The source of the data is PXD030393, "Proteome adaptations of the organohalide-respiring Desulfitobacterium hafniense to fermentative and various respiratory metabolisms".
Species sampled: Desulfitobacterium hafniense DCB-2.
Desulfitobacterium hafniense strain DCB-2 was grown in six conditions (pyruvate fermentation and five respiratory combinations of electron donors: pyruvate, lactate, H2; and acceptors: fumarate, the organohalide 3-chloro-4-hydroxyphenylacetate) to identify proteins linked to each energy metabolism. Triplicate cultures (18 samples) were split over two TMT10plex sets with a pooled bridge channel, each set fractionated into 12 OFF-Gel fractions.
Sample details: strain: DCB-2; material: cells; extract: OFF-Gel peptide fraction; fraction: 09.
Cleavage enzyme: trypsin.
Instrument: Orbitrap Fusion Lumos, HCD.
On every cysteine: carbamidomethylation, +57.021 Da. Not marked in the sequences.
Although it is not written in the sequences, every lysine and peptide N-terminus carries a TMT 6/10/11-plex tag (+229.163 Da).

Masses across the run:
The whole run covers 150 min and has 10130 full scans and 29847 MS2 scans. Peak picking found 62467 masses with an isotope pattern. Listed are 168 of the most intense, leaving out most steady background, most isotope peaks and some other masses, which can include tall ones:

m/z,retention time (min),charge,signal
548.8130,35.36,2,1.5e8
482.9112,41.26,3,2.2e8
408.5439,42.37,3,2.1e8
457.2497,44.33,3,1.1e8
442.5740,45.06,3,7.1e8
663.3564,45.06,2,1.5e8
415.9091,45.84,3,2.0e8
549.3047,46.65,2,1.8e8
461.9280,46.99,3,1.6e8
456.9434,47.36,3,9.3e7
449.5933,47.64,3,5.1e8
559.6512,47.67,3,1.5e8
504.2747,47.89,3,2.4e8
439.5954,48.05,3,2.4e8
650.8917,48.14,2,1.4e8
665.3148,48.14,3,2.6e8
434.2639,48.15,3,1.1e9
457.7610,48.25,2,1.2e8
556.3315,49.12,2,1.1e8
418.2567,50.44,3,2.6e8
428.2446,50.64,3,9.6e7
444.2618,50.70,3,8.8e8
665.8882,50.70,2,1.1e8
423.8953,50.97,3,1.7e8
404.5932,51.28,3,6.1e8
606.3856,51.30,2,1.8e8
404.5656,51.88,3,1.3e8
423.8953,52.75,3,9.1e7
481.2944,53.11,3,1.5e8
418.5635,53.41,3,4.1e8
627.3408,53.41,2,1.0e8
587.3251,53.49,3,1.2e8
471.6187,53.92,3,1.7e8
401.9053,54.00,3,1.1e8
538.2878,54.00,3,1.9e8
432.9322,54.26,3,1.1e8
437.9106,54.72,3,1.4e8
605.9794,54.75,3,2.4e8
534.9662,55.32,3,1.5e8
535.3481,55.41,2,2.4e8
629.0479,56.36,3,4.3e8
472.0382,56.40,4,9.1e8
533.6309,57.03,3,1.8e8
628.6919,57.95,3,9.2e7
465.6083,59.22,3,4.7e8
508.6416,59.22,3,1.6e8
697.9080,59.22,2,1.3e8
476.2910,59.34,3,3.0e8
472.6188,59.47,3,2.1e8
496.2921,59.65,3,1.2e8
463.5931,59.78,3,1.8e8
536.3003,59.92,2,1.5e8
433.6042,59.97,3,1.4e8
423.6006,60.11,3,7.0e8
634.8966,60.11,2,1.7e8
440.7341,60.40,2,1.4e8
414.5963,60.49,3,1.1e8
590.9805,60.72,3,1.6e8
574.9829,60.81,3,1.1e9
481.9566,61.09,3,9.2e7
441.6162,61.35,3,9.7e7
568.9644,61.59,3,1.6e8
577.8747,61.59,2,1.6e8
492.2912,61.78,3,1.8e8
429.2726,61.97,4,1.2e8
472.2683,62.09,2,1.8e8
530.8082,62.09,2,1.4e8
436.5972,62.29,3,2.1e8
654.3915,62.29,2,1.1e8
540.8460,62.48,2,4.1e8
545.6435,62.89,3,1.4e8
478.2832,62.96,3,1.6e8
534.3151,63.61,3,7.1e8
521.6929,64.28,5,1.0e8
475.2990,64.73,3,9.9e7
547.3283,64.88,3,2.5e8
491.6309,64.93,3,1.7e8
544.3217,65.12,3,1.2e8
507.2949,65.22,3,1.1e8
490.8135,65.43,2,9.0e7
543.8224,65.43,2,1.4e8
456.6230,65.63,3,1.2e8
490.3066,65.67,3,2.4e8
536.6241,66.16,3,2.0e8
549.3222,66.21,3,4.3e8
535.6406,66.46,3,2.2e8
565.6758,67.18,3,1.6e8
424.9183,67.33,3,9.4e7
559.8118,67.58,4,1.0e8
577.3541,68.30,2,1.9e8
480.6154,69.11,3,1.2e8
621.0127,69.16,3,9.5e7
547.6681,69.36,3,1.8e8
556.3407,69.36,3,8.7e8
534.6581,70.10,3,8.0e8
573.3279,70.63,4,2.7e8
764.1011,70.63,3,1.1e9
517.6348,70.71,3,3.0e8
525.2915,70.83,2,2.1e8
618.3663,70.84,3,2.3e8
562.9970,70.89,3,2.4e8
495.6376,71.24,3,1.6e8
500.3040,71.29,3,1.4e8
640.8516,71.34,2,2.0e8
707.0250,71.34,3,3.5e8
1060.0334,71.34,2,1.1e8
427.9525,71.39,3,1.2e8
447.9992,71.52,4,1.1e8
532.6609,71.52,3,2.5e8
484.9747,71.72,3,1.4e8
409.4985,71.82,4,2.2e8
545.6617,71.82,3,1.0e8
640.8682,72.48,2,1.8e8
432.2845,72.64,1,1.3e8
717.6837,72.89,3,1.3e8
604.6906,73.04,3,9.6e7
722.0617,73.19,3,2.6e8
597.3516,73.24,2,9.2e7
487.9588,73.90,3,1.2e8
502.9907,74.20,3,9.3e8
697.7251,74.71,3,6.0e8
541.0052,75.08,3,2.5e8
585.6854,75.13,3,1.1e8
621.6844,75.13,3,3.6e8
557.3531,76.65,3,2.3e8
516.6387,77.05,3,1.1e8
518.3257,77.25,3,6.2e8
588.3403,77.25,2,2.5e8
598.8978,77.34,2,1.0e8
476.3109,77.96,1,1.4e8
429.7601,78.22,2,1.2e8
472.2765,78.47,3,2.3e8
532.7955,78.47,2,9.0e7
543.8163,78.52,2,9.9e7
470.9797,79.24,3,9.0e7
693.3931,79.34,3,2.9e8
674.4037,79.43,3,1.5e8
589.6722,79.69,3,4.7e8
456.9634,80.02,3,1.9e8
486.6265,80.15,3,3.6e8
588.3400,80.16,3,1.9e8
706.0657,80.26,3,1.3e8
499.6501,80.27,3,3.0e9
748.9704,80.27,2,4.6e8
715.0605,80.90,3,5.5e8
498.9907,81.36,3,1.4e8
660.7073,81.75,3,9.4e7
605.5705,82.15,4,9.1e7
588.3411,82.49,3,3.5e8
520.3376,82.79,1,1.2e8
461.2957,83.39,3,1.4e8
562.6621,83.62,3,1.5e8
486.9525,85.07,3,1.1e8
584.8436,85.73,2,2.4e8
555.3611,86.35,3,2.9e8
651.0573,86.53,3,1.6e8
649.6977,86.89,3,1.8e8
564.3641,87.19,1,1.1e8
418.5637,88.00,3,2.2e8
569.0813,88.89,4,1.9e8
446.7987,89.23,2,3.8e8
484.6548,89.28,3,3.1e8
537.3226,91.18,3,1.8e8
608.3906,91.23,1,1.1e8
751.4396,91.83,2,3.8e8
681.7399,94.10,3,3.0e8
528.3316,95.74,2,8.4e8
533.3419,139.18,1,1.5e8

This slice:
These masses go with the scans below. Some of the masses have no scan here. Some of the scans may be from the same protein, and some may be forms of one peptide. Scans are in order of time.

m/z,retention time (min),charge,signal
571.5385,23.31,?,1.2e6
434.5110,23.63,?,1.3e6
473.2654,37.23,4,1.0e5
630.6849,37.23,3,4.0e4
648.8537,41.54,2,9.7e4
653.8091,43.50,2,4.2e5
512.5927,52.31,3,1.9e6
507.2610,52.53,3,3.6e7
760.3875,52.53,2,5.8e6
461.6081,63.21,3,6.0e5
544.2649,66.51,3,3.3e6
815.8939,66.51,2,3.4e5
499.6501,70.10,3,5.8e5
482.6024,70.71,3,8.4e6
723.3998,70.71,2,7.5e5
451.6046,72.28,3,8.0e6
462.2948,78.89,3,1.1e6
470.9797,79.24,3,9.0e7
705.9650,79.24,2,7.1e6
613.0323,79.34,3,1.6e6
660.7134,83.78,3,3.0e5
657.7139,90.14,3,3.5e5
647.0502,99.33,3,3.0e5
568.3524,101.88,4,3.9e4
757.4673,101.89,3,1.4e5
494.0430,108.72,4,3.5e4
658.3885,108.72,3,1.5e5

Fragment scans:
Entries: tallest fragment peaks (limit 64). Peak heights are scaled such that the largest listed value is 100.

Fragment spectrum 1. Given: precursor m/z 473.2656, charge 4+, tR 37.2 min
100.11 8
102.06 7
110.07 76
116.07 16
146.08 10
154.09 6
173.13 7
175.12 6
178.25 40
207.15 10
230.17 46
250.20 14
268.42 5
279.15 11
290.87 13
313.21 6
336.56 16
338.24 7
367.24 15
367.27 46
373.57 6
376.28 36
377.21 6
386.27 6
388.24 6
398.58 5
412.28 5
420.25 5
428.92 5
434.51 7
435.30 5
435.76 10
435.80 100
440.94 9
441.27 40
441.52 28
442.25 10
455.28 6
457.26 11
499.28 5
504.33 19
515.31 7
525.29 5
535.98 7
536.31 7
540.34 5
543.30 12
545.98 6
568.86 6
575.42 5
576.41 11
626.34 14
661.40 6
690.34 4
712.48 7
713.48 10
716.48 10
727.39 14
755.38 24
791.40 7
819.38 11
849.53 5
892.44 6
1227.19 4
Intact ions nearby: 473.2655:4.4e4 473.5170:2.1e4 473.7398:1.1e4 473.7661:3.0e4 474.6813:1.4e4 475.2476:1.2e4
Fragment ions:
376.28	y1
367.27	y2++
435.80	y3++
290.87	y3+++
504.33	y4++
336.56	y4+++
568.86	y5++
377.21	b1
442.25	b2-CH4SO
543.30	b3-CH4SO
690.34	b4-CH4SO
819.38	b5-CH4SO
457.26	p-CH4SO++++
102.06	imm E
110.07	imm H
230.17	intact tag
Candidate: M[Oxidation]ETM[Oxidation]EHHKK, 95%
From: Abortive infection protein (Dhaf_3241, B8G1K7)

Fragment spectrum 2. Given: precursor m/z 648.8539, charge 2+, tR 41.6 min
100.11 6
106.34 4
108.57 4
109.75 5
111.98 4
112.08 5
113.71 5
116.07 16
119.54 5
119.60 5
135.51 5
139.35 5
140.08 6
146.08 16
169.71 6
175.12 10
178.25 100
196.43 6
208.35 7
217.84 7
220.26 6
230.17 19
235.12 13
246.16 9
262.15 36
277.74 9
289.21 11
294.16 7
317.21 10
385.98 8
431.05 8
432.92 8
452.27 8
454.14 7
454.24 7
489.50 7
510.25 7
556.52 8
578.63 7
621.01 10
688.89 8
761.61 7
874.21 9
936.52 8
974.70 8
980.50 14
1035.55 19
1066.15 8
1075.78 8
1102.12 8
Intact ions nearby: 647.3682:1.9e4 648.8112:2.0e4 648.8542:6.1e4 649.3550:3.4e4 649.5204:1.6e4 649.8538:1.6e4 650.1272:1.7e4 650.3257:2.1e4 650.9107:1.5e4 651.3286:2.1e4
Fragment ions: no ion series assigned
Candidate: unidentified

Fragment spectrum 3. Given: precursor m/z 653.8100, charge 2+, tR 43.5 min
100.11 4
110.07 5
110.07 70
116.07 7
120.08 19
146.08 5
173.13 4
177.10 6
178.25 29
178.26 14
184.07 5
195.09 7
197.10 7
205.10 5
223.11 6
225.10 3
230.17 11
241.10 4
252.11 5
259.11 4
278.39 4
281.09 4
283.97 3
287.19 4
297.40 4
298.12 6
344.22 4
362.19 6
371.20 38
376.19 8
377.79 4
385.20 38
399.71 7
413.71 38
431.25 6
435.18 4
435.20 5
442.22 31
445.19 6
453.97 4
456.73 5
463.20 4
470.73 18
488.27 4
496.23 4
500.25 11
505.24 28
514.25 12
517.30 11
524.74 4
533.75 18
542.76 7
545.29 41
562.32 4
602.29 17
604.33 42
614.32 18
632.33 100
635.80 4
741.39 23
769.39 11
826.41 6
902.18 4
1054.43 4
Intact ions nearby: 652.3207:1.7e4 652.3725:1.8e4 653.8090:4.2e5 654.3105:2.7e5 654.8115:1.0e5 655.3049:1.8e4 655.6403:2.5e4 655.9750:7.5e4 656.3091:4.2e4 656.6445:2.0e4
Fragment ions:
223.11	y2
287.19	b1
344.22	b2
431.25	b3
488.27	b4
545.29	b5
632.33	b6
769.39	b7
385.20	b7++
826.41	b8
413.71	b8++
442.22	b9++
470.73	b10++
514.25	b11++
542.76	b12++
205.10	y2-H2O
463.20	y6-H2O
614.32	b6-H2O
376.19	b7-H2O++
505.24	b11-H2O++
533.75	b12-H2O++
517.30	a5
604.33	a6
741.39	a7
195.09	int(HG)
197.10	int(SH-CO)
225.10	int(SH)
252.11	int(HGG)
259.11	int(GSGG)
110.07	imm H
120.08	imm F
230.17	intact tag
Candidate: GGSGGSHGGGSGFG, 99%
From: Keratin, type I cytoskeletal 9 (KRT9, P35527, Homo sapiens) (or a close relative), a common contaminant

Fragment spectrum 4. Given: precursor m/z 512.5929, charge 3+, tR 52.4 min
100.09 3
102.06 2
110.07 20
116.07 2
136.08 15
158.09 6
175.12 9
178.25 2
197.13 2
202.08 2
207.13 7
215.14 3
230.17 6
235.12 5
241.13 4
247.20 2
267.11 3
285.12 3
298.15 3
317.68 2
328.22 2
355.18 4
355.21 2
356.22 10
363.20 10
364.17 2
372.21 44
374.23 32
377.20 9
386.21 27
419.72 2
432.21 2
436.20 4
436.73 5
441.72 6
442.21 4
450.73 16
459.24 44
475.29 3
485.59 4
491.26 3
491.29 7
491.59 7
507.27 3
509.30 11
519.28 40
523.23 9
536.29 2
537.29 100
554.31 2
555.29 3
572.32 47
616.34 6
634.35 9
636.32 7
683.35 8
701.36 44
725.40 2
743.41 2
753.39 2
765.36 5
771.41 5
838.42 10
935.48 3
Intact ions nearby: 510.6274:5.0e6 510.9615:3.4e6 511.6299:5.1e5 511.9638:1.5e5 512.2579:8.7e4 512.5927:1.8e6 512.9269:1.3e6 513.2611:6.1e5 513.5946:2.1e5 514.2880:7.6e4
Fragment ions: no ion series assigned
Candidate: not identified

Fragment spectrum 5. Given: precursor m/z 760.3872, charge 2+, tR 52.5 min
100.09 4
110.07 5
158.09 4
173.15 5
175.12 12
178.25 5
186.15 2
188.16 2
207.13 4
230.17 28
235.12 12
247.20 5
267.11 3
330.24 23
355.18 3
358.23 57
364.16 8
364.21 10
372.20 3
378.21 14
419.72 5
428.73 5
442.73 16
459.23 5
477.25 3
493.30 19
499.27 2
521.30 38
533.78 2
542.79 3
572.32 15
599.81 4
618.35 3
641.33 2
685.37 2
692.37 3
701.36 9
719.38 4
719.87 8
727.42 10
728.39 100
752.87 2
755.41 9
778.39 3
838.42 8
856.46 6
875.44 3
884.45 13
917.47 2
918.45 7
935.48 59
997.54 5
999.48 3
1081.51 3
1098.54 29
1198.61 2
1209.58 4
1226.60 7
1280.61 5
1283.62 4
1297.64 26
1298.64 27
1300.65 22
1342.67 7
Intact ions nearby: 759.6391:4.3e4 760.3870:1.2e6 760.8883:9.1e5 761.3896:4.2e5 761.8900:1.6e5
Fragment ions:
175.12	y1
999.48	y9
358.23	b1
521.30	b2
618.35	b3
755.41	b4
884.45	b5
442.73	b5++
997.54	b6
499.27	b6++
542.79	b7++
1198.61	b9
599.81	b9++
158.09	y1-NH3
372.20	y4-CH4SO
459.23	y5-CH4SO
572.32	y6-CH4SO
701.36	y7-CH4SO
838.42	y8-CH4SO
935.48	y9-CH4SO
1098.54	y10-CH4SO
533.78	b7-H2O++
330.24	a1
493.30	a2
727.42	a4
856.46	a5
728.39	p-CH4SO++
364.16	int(PHE)
477.25	int(PHEL)
110.07	imm H
230.17	intact tag
Candidate: QYPHELSGGM[Oxidation]R, 99%
From: Oligopeptide/dipeptide ABC transporter, ATPase subunit (Dhaf_3018, B8FZY0)

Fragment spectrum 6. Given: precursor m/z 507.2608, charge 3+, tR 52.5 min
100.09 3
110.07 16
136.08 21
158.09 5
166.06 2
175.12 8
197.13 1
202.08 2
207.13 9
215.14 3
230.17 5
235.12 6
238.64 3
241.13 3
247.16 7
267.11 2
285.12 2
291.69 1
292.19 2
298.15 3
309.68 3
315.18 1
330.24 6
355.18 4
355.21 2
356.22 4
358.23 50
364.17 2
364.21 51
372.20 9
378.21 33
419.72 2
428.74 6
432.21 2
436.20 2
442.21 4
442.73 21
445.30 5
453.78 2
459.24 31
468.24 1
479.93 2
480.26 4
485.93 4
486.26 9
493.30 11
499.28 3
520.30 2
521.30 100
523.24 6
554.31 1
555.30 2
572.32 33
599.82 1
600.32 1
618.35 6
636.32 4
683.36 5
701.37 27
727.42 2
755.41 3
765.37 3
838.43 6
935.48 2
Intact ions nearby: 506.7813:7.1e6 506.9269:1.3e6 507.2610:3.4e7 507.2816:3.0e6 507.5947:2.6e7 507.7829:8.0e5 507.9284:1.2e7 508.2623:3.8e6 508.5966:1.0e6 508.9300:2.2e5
The same neutral mass as scan 5, at another charge and at about the same time. Shared peaks include that scan's b1, b2, b3, b4, b5++, b6++, b9++ and y1.
Fragment ions:
175.12	y1
436.20	y4
523.24	y5
636.32	y6
765.37	y7
358.23	b1
521.30	b2
618.35	b3
755.41	b4
378.21	b4++
442.73	b5++
499.28	b6++
599.82	b9++
158.09	y1-NH3
315.18	y3-CH4SO
372.20	y4-CH4SO
459.24	y5-CH4SO
572.32	y6-CH4SO
701.37	y7-CH4SO
838.43	y8-CH4SO
935.48	y9-CH4SO
330.24	a1
493.30	a2
727.42	a4
485.93	p-CH4SO+++
202.08	int(SGG)
207.13	int(PH-CO)
235.12	int(PH)
267.11	int(HE)
364.17	int(PHE)
110.07	imm H
136.08	imm Y
230.17	intact tag
600.32	b9++ isotope
Candidate: QYPHELSGGM[Oxidation]R, 99%
From: Oligopeptide/dipeptide ABC transporter, ATPase subunit (Dhaf_3018, B8FZY0)

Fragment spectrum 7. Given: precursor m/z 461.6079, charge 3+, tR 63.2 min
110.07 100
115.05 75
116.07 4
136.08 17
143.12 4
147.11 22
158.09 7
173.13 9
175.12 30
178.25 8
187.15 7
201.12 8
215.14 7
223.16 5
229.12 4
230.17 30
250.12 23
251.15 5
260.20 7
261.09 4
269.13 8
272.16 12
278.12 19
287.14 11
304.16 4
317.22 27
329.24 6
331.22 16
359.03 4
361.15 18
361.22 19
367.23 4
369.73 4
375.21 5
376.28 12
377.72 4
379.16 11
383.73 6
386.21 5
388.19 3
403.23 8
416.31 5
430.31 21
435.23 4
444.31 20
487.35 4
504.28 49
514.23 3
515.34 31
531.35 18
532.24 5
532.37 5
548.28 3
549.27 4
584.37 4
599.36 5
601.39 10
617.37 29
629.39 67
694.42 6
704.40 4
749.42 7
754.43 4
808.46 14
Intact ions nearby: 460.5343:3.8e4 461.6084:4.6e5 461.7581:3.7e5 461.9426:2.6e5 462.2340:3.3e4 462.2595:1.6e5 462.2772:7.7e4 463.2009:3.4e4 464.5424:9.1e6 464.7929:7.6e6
Fragment ions:
175.12	y1
304.16	y2
403.23	y3
504.28	y4
617.37	y5
754.43	y6
377.72	y6++
331.22	b1
444.31	b2
515.34	b3
629.39	b4
383.73	b5++
158.09	y1-NH3
287.14	y2-NH3
386.21	y3-NH3
599.36	y5-H2O
749.42	b5-NH3
375.21	b5-NH3++
416.31	a2
487.35	a3
601.39	a4
173.13	int(TV-CO)
187.15	int(LT-CO)
201.12	int(TV)
215.14	int(LT)
223.16	int(HL-CO)
229.12	int(VE)
251.15	int(HL)
110.07	imm H
230.17	intact tag
Candidate: TLANHLTVER, 99%
From: Uncharacterized protein (Dhaf_2704, B8FWB8)

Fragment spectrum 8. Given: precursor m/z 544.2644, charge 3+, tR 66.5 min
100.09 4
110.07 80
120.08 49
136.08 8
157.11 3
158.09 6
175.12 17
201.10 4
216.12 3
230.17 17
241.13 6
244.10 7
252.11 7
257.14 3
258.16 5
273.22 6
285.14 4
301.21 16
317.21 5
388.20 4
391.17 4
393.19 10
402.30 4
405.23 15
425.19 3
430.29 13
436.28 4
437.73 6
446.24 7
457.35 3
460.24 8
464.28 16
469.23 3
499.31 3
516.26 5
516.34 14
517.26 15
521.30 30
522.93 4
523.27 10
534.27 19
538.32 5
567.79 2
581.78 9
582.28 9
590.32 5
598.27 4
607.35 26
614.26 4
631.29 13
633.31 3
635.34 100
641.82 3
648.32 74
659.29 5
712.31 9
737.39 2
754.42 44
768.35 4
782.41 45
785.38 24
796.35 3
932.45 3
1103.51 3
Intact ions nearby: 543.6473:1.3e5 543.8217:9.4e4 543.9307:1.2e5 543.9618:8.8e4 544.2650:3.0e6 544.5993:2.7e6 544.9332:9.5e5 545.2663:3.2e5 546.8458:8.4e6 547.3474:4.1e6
Fragment ions:
175.12	y1
469.23	y3
598.27	y4
712.31	y5
425.19	y6++
301.21	b1
464.28	b2
521.30	b3
635.34	b4
782.41	b5
460.24	b6++
517.26	b7++
581.78	b8++
157.11	y1-H2O
158.09	y1-NH3
258.16	y2-CH4SO
405.23	y3-CH4SO
534.27	y4-CH4SO
648.32	y5-CH4SO
785.38	y6-CH4SO
393.19	y6-CH4SO++
932.45	y7-CH4SO
1103.51	y9-CH4SO
273.22	a1
436.28	a2
607.35	a4
754.42	a5
522.93	p-CH4SO+++
244.10	int(NE)
252.11	int(HN)
257.14	int(FH-CO)
285.14	int(FH)
391.17	int(NEF)
110.07	imm H
120.08	imm F
136.08	imm Y
230.17	intact tag
582.28	b8++ isotope
Candidate: AYGNFHNEFM[Oxidation]R, 99%
From: 4Fe-4S ferredoxin iron-sulfur binding domain protein (Dhaf_0675, B8FVV4)

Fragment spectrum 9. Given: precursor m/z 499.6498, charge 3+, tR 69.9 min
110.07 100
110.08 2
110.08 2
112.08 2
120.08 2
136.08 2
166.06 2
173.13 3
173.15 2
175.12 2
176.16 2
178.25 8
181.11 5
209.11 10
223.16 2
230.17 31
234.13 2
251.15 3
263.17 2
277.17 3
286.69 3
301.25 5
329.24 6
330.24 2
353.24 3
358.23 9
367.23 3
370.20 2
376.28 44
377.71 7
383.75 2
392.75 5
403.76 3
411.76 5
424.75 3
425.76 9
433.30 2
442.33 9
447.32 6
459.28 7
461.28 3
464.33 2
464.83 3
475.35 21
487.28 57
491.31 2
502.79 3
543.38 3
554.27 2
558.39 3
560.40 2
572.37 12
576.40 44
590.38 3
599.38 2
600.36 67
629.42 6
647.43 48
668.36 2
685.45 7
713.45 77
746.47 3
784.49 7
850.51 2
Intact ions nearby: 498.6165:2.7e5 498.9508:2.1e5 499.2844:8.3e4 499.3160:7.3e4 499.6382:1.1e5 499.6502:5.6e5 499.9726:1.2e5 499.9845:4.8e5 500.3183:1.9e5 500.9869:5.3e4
Fragment ions:
376.28	y1
475.35	y2
576.40	y3
647.43	y4
784.49	y5
392.75	y5++
358.23	b1
487.28	b2
600.36	b3
713.45	b4
850.51	b5
425.76	b5++
461.28	b6++
558.39	y3-H2O
629.42	y4-H2O
383.75	y5-H2O++
502.79	b7-H2O++
330.24	a1
459.28	a2
572.37	a3
685.45	a4
181.11	int(HA-CO)
209.11	int(HA)
223.16	int(LH-CO)
251.15	int(LH)
110.07	imm H
230.17	intact tag
Candidate: QEILHATVK, 99%
From: L-lactate permease (Dhaf_0268, B8G0R7)

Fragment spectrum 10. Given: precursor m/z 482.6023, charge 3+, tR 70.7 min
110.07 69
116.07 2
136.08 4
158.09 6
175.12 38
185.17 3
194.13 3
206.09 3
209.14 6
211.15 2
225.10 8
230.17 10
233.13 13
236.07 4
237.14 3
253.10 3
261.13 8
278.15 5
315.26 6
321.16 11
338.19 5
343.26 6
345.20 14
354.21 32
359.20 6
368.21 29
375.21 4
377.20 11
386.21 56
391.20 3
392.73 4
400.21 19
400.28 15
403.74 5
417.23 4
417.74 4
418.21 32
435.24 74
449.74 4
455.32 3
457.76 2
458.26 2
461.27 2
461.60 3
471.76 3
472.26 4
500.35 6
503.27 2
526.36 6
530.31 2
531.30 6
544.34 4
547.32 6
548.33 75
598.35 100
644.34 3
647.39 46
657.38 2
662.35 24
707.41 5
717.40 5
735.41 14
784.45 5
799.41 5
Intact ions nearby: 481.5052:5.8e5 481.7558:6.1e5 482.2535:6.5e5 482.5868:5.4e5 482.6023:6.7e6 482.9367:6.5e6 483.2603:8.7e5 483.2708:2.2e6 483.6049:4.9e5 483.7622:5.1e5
Fragment ions:
175.12	y1
338.19	y2
435.24	y3
548.33	y4
647.39	y5
784.45	y6
392.73	y6++
343.26	b1
400.28	b2
547.32	b3
662.35	b4
799.41	b5
400.21	b5++
449.74	b6++
158.09	y1-NH3
321.16	y2-NH3
417.23	y3-H2O
418.21	y3-NH3
530.31	y4-H2O
531.30	y4-NH3
598.35	b4-CH4SO
644.34	b4-H2O
735.41	b5-CH4SO
391.20	b5-H2O++
315.26	a1
461.27	p-CH4SO+++
209.14	int(HV-CO)
211.15	int(IP)
225.10	int(DH-CO)
233.13	int(PY-CO)
237.14	int(HV)
253.10	int(DH)
261.13	int(PY)
110.07	imm H
136.08	imm Y
230.17	intact tag
461.60	p-CH4SO+++ isotope
Candidate: LGM[Oxidation]DHVIPYR, 99%
From: inorganic diphosphatase (Dhaf_1515, B8FP42)

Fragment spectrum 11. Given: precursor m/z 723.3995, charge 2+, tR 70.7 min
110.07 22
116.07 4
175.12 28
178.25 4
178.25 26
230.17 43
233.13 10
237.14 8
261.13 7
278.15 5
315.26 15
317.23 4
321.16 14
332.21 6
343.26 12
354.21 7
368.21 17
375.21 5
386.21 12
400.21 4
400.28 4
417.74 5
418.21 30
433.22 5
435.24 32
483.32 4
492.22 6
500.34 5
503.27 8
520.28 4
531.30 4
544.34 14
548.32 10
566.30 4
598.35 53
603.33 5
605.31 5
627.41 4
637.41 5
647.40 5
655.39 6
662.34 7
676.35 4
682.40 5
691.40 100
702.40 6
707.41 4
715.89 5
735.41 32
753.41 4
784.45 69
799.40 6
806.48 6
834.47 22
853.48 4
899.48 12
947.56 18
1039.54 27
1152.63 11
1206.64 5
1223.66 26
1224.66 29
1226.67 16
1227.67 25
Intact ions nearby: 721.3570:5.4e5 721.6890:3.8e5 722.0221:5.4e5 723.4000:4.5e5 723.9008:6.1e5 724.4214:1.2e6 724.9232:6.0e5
The same neutral mass as scan 10, in a different charge state and at about the same time. The peaks in common include that scan's b4, b5, b5++, y1, y3, y4, y5 and y6.
Fragment ions:
175.12	y1
435.24	y3
548.32	y4
647.40	y5
784.45	y6
899.48	y7
343.26	b1
400.28	b2
662.34	b4
799.40	b5
400.21	b5++
321.16	y2-NH3
418.21	y3-NH3
531.30	y4-NH3
1039.54	y9-CH4SO
483.32	b3-CH4SO
598.35	b4-CH4SO
735.41	b5-CH4SO
834.47	b6-CH4SO
947.56	b7-CH4SO
315.26	a1
691.40	p-CH4SO++
110.07	imm H
230.17	intact tag
Candidate: LGM[Oxidation]DHVIPYR, 99%
From: inorganic diphosphatase (Dhaf_1515, B8FP42)

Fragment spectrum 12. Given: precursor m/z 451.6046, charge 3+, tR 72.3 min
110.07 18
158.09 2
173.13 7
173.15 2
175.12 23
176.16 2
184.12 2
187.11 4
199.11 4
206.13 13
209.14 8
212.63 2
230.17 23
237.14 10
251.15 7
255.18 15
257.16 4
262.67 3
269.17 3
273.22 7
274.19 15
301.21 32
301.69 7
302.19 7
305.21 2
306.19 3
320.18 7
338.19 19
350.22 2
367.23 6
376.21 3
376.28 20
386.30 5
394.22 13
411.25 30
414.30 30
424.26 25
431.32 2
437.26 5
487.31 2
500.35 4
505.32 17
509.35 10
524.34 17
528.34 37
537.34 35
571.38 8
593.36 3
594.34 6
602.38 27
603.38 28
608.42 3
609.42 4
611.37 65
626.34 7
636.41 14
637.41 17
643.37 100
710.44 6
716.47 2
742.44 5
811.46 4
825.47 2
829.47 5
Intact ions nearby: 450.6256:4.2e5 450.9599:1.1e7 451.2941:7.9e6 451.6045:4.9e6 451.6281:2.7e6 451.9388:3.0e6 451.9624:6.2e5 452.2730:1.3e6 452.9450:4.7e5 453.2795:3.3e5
Fragment ions:
175.12	y1
274.19	y2
411.25	y3
206.13	y3++
524.34	y4
262.67	y4++
611.37	y5
306.19	y5++
710.44	y6
825.47	y7
301.21	b1
414.30	b2
528.34	b3
643.37	b4
742.44	b5
829.47	b6
158.09	y1-NH3
257.16	y2-NH3
394.22	y3-NH3
593.36	y5-H2O
594.34	y5-NH3
626.34	b4-NH3
811.46	b6-H2O
273.22	a1
386.30	a2
500.35	a3
187.11	int(VS)
209.14	int(HV-CO)
237.14	int(HV)
251.15	int(LH)
320.18	int(SLH-H2O)
338.19	int(SLH)
350.22	int(LHV)
437.26	int(VSLH)
110.07	imm H
230.17	intact tag
Candidate: ALNDVSLHVR, 99%
From: Oligopeptide/dipeptide ABC transporter, ATPase subunit (Dhaf_3018, B8FZY0)

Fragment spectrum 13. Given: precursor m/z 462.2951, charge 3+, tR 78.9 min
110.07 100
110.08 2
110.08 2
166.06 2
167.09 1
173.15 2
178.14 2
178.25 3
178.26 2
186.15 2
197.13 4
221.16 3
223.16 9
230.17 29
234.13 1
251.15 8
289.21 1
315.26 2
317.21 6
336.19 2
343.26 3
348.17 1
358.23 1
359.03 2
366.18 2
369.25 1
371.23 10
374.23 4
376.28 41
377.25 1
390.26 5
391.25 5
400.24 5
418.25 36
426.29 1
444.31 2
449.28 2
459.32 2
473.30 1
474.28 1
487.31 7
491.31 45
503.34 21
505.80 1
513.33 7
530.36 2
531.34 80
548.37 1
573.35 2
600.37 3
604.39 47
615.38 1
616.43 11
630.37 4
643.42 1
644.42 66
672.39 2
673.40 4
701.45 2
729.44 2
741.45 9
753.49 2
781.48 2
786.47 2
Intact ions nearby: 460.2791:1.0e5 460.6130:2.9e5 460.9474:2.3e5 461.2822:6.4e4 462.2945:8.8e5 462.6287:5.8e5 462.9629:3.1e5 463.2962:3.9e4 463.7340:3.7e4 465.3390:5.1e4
Fragment ions:
376.28	y1
491.31	y2
604.39	y3
741.45	y4
371.23	y4++
317.21	b1
418.25	b2
531.34	b3
644.42	b4
781.48	b5
391.25	b5++
473.30	y2-H2O
474.28	y2-NH3
400.24	b2-H2O
513.33	b3-H2O
289.21	a1
390.26	a2
503.34	a3
616.43	a4
753.49	a5
223.16	int(LH-CO)
251.15	int(LH)
366.18	int(HLD)
110.07	imm H
230.17	intact tag
Candidate: STLLHLDK, 99%
From: Uncharacterized protein (Dhaf_3093, B8G055)

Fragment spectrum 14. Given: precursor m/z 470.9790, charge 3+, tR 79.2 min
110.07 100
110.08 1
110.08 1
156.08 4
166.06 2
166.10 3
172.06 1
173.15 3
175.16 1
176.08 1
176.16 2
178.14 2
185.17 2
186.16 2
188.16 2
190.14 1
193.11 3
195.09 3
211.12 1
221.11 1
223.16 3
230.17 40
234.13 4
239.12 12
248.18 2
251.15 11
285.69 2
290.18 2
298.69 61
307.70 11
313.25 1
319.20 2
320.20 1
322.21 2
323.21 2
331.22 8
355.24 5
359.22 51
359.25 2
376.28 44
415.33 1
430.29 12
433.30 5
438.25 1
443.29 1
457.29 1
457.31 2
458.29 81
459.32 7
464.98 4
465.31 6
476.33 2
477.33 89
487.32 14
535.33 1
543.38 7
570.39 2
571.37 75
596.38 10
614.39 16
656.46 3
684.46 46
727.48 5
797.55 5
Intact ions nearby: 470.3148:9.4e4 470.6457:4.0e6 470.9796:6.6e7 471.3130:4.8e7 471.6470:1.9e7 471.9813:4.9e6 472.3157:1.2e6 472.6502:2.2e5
Fragment ions:
376.28	y1
477.33	y2
614.39	y3
307.70	y3++
727.48	y4
359.22	b1
458.29	b2
571.37	b3
684.46	b4
797.55	b5
359.25	y1-NH3
459.32	y2-H2O
596.38	y3-H2O
298.69	y3-H2O++
355.24	y4-H2O++
331.22	a1
430.29	a2
543.38	a3
656.46	a4
464.98	p-H2O+++
211.12	int(HT-CO)
221.11	int(HT-H2O)
223.16	int(LH-CO)
239.12	int(HT)
251.15	int(LH)
110.07	imm H
230.17	intact tag
465.31	p-H2O+++ isotope
Candidate: EVILLHTK, 99%
From: Oligopeptide/dipeptide ABC transporter, ATPase subunit (Dhaf_3018, B8FZY0)

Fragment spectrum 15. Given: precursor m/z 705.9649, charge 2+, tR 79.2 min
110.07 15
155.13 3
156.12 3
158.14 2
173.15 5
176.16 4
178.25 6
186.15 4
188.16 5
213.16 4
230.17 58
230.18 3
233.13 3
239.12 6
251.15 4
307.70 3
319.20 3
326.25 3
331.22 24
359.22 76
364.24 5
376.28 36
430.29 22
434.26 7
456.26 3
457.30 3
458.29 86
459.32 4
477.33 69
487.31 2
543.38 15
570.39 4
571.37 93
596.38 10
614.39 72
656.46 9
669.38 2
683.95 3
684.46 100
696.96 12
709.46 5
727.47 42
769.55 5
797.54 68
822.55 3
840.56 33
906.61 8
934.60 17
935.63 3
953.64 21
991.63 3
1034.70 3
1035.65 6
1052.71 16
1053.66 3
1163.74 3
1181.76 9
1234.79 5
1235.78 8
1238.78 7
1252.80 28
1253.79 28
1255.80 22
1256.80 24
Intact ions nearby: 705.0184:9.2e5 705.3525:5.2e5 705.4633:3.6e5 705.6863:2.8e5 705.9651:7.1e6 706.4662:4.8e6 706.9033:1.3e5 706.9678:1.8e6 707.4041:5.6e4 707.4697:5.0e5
The same neutral mass as scan 14, in a different charge state and at about the same time. Recurring here: that scan's b2, b3, b4, b5, y1, y2, y3 and y4.
Fragment ions:
376.28	y1
477.33	y2
614.39	y3
727.47	y4
364.24	y4++
840.56	y5
953.64	y6
1052.71	y7
359.22	b1
458.29	b2
571.37	b3
684.46	b4
797.54	b5
934.60	b6
1035.65	b7
459.32	y2-H2O
596.38	y3-H2O
709.46	y4-H2O
822.55	y5-H2O
935.63	y6-H2O
1034.70	y7-H2O
331.22	a1
430.29	a2
543.38	a3
656.46	a4
769.55	a5
906.61	a6
696.96	p-H2O++
213.16	int(VI)
239.12	int(HT)
251.15	int(LH)
326.25	int(VIL)
110.07	imm H
230.17	intact tag
Candidate: EVILLHTK, 99%
From: Oligopeptide/dipeptide ABC transporter, ATPase subunit (Dhaf_3018, B8FZY0)

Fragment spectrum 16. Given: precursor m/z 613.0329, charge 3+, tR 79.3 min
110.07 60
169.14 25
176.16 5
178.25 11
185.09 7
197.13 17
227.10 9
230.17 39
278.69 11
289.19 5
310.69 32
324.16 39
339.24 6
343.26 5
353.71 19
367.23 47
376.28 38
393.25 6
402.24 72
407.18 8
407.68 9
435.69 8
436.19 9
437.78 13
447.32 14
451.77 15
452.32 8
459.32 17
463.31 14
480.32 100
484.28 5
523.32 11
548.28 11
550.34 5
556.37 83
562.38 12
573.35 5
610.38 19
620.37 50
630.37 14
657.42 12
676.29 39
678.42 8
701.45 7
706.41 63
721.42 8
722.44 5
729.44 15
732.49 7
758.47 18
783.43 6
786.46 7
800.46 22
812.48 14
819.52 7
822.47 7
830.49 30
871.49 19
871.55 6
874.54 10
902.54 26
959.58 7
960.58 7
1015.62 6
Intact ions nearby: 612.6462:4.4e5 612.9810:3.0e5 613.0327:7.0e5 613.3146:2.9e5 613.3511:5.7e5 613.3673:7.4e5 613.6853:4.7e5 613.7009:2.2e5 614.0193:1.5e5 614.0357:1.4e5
Fragment ions:
376.28	y1
523.32	y2
620.37	y3
310.69	y3++
721.42	y4
822.47	y5
367.23	b1
480.32	b2
289.19	b3++
706.41	b4
353.71	b4++
402.24	b5++
902.54	b6
451.77	b6++
1015.62	b7
459.32	y2-CH4SO
556.37	y3-CH4SO
278.69	y3-CH4SO++
657.42	y4-CH4SO
758.47	y5-CH4SO
871.55	y6-CH4SO
339.24	a1
452.32	a2
678.42	a4
874.54	a6
169.14	int(PV-CO)
197.13	int(PV)
227.10	int(PE)
324.16	int(PEP)
110.07	imm H
230.17	intact tag
Candidate: HLPEPVITTPM[Oxidation]K, 98%
From: Glycine--tRNA ligase beta subunit (glyS, B8FUJ0)

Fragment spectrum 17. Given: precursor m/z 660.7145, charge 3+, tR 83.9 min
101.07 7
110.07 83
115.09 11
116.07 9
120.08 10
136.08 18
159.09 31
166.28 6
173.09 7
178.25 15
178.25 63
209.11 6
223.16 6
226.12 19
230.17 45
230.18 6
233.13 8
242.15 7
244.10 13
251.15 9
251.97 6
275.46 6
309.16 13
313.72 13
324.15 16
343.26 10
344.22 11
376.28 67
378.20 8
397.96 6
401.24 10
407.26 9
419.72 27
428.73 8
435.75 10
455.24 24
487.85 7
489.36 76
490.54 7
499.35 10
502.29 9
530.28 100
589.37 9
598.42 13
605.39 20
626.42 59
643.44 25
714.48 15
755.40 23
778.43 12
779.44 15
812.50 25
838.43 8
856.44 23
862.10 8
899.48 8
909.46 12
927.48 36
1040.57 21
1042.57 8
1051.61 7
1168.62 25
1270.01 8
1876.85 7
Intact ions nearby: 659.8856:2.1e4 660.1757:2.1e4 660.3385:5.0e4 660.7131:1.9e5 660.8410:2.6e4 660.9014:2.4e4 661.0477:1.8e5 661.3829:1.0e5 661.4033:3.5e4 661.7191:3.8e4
Fragment ions:
376.28	y1
489.36	y2
626.42	y3
313.72	y3++
812.50	y4
344.22	b1
401.24	b2
530.28	b3
755.40	b5
856.44	b6
927.48	b7
1040.57	b8
1168.62	b9
838.43	b6-H2O
909.46	b7-H2O
502.29	a3
173.09	int(TA)
223.16	int(HL-CO)
226.12	int(PQ)
242.15	int(LQ)
251.15	int(HL)
324.15	int(WH)
101.07	imm Q
110.07	imm H
159.09	imm W
230.17	intact tag
Candidate: NGEPQTALQWHLK, 99%
From: 4-hydroxy-tetrahydrodipicolinate synthase (dapA, B8FQY8)

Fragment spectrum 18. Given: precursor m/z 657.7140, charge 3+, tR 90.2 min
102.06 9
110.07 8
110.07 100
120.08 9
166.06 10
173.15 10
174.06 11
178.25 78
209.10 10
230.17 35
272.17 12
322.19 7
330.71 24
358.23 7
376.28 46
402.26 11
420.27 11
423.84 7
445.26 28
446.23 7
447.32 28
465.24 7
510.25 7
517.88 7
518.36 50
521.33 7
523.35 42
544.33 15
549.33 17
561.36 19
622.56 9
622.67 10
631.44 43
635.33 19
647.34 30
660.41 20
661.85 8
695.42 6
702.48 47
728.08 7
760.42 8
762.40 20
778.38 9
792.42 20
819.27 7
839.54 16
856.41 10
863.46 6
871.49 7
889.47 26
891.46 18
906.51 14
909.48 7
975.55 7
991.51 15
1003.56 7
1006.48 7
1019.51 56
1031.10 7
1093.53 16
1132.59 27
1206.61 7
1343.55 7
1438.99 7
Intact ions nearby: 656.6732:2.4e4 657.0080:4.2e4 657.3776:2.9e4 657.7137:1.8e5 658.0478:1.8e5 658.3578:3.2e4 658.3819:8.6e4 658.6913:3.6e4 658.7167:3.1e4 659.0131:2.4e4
Fragment ions:
376.28	y1
447.32	y2
518.36	y3
631.44	y4
702.48	y5
839.54	y6
420.27	y6++
358.23	b1
445.26	b2
544.33	b3
762.40	b4
891.46	b5
1019.51	b6
1132.59	b7
635.33	b8++
661.85	b9-H2O++
863.46	a5
991.51	a6
209.10	int(HA)
322.19	int(IHA)
102.06	imm E
110.07	imm H
230.17	intact tag
Candidate: QSVW[Dioxidation]EQIHALAAK, 90%
From: Glycine--tRNA ligase beta subunit (glyS, B8FUJ0)

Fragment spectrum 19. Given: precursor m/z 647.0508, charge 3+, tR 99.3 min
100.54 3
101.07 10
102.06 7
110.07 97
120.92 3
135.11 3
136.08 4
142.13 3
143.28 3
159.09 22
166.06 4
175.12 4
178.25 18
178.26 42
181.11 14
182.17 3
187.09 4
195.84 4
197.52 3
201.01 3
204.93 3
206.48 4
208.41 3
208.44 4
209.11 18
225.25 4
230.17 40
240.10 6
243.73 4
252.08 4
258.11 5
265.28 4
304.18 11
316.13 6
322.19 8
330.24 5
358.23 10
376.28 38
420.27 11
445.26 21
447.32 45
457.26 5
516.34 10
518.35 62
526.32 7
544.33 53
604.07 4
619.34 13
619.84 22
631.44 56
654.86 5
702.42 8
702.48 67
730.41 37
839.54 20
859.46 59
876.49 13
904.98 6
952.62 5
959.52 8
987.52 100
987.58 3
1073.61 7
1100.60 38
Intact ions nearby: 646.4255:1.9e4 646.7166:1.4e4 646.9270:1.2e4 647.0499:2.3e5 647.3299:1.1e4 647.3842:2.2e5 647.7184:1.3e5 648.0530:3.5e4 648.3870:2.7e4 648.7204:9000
Relative to scan 18, this peptide measures about 31.99 Da lighter. Shared peaks include that scan's b3, y1, y2, y3, y4, y5, y6 and y6++. Shifted by that mass, divided by the ion's charge: that scan's b4 to 730.41, b5 to 859.46, b6 to 987.52, b7 to 1100.60, b8++ to 619.34.
Fragment ions:
376.28	y1
447.32	y2
518.35	y3
631.44	y4
702.48	y5
839.54	y6
420.27	y6++
952.62	y7
358.23	b1
445.26	b2
544.33	b3
730.41	b4
859.46	b5
987.52	b6
1100.60	b7
619.34	b8++
654.86	b9++
526.32	b3-H2O
330.24	a1
516.34	a3
702.42	a4
959.52	a6
181.11	int(HA-CO)
209.11	int(HA)
240.10	int(EQ-H2O)
258.11	int(EQ)
316.13	int(WE)
322.19	int(IHA)
101.07	imm Q
102.06	imm E
110.07	imm H
159.09	imm W
230.17	intact tag
Candidate: QSVWEQIHALAAK, 99%
From: Glycine--tRNA ligase beta subunit (glyS, B8FUJ0)

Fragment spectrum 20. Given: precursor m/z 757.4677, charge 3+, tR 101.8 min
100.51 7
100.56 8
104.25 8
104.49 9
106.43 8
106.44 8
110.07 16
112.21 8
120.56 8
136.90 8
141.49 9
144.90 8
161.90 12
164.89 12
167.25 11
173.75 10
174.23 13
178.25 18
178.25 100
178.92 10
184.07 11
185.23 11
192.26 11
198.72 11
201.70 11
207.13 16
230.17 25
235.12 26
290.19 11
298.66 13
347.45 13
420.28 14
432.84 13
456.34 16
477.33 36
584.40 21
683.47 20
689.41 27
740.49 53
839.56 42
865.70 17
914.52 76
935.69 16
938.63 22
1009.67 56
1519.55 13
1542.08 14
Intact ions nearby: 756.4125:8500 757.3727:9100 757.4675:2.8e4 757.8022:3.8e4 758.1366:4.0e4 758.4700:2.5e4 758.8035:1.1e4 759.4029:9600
Fragment ions:
477.33	y2
689.41	y4
914.52	y7
456.34	b2
584.40	b3
683.47	b4
740.49	b5
839.56	b6
938.63	b7
1009.67	b8
207.13	int(PH-CO)
235.12	int(PH)
110.07	imm H
230.17	intact tag
Candidate: LLQVGVVAPHLPGAPDTK, 99%
From: Beta-galactosidase/beta-glucuronidase-like protein (Dhaf_4077, B8FT70)

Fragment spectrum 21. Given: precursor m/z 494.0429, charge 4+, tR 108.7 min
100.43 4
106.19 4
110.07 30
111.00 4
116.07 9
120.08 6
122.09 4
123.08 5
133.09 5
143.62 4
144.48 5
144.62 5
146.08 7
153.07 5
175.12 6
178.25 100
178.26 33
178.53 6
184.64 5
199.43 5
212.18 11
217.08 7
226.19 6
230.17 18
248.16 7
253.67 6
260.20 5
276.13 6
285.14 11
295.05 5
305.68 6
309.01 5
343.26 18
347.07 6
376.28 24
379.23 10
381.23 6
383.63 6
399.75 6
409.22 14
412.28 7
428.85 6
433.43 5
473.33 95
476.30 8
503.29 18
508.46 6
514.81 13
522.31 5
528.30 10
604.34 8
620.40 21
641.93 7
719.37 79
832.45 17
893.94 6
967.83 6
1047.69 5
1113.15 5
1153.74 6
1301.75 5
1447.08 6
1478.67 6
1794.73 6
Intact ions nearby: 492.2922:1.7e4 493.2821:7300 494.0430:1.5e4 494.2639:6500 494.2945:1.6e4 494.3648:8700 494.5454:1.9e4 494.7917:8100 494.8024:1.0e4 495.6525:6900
Fragment ions:
376.28	y1
473.33	y2
620.40	y3
379.23	y4++
514.81	y7++
343.26	b1
503.29	b2
604.34	b3
719.37	b4
832.45	b5
217.08	int(TD)
285.14	int(HF)
409.22	int(TGLH)
110.07	imm H
120.08	imm F
230.17	intact tag
Candidate: LCTDLITGLHFPK, 99%
From: Glycine--tRNA ligase beta subunit (glyS, B8FUJ0)

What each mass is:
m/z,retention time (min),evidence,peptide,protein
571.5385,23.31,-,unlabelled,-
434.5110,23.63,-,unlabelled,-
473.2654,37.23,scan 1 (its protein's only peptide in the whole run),M[Oxidation]ETM[Oxidation]EHHKK,Abortive infection protein (B8G1K7) (rests on one peptide)
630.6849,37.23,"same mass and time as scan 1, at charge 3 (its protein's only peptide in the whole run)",M[Oxidation]ETM[Oxidation]EHHKK,Abortive infection protein (B8G1K7) (rests on one peptide)
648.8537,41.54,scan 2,unlabelled,-
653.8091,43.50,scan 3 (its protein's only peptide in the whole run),GGSGGSHGGGSGFG,"KRT9 of Homo sapiens (or a close relative), a contaminant (rests on one peptide)"
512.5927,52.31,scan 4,unlabelled,-
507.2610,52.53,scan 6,QYPHELSGGM[Oxidation]R,"Oligopeptide/dipeptide ABC transporter, ATPase subunit (B8FZY0)"
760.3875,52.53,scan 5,QYPHELSGGM[Oxidation]R,"Oligopeptide/dipeptide ABC transporter, ATPase subunit (B8FZY0)"
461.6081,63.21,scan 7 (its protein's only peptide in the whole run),TLANHLTVER,Uncharacterized protein (B8FWB8) (rests on one peptide)
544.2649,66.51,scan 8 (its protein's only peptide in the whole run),AYGNFHNEFM[Oxidation]R,4Fe-4S ferredoxin iron-sulfur binding domain protein (B8FVV4) (rests on one peptide)
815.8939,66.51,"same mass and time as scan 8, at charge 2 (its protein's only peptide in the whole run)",AYGNFHNEFM[Oxidation]R,4Fe-4S ferredoxin iron-sulfur binding domain protein (B8FVV4) (rests on one peptide)
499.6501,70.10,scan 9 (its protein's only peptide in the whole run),QEILHATVK,L-lactate permease (B8G0R7) (rests on one peptide)
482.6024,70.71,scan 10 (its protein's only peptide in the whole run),LGM[Oxidation]DHVIPYR,inorganic diphosphatase (B8FP42) (rests on one peptide)
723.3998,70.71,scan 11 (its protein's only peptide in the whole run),LGM[Oxidation]DHVIPYR,inorganic diphosphatase (B8FP42) (rests on one peptide)
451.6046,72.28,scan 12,ALNDVSLHVR,"Oligopeptide/dipeptide ABC transporter, ATPase subunit (B8FZY0)"
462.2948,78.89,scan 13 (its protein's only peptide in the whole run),STLLHLDK,Uncharacterized protein (B8G055) (rests on one peptide)
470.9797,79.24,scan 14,EVILLHTK,"Oligopeptide/dipeptide ABC transporter, ATPase subunit (B8FZY0)"
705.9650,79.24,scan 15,EVILLHTK,"Oligopeptide/dipeptide ABC transporter, ATPase subunit (B8FZY0)"
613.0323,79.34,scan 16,HLPEPVITTPM[Oxidation]K,glyS
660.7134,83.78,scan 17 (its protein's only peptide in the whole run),NGEPQTALQWHLK,dapA (rests on one peptide)
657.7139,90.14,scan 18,QSVW[Dioxidation]EQIHALAAK,glyS
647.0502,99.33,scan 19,QSVWEQIHALAAK,glyS
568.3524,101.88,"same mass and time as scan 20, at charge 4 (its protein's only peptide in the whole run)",LLQVGVVAPHLPGAPDTK,Beta-galactosidase/beta-glucuronidase-like protein (B8FT70) (rests on one peptide)
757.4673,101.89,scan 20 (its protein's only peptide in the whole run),LLQVGVVAPHLPGAPDTK,Beta-galactosidase/beta-glucuronidase-like protein (B8FT70) (rests on one peptide)
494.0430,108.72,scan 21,LCTDLITGLHFPK,glyS
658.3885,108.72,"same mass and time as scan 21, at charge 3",LCTDLITGLHFPK,glyS

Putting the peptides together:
- Scans 5, 6, 12, 14 and 15: 3 peptides of Oligopeptide/dipeptide ABC transporter, ATPase subunit (Dhaf_3018, B8FZY0). These scans cover residues 24-33, 116-123 and 151-161 of its 335 residues.
- Scans 16, 18, 19 and 21: 3 peptides of Glycine--tRNA ligase beta subunit (glyS, B8FUJ0). These scans cover residues 133-145, 221-233 and 268-279 of its 690 residues.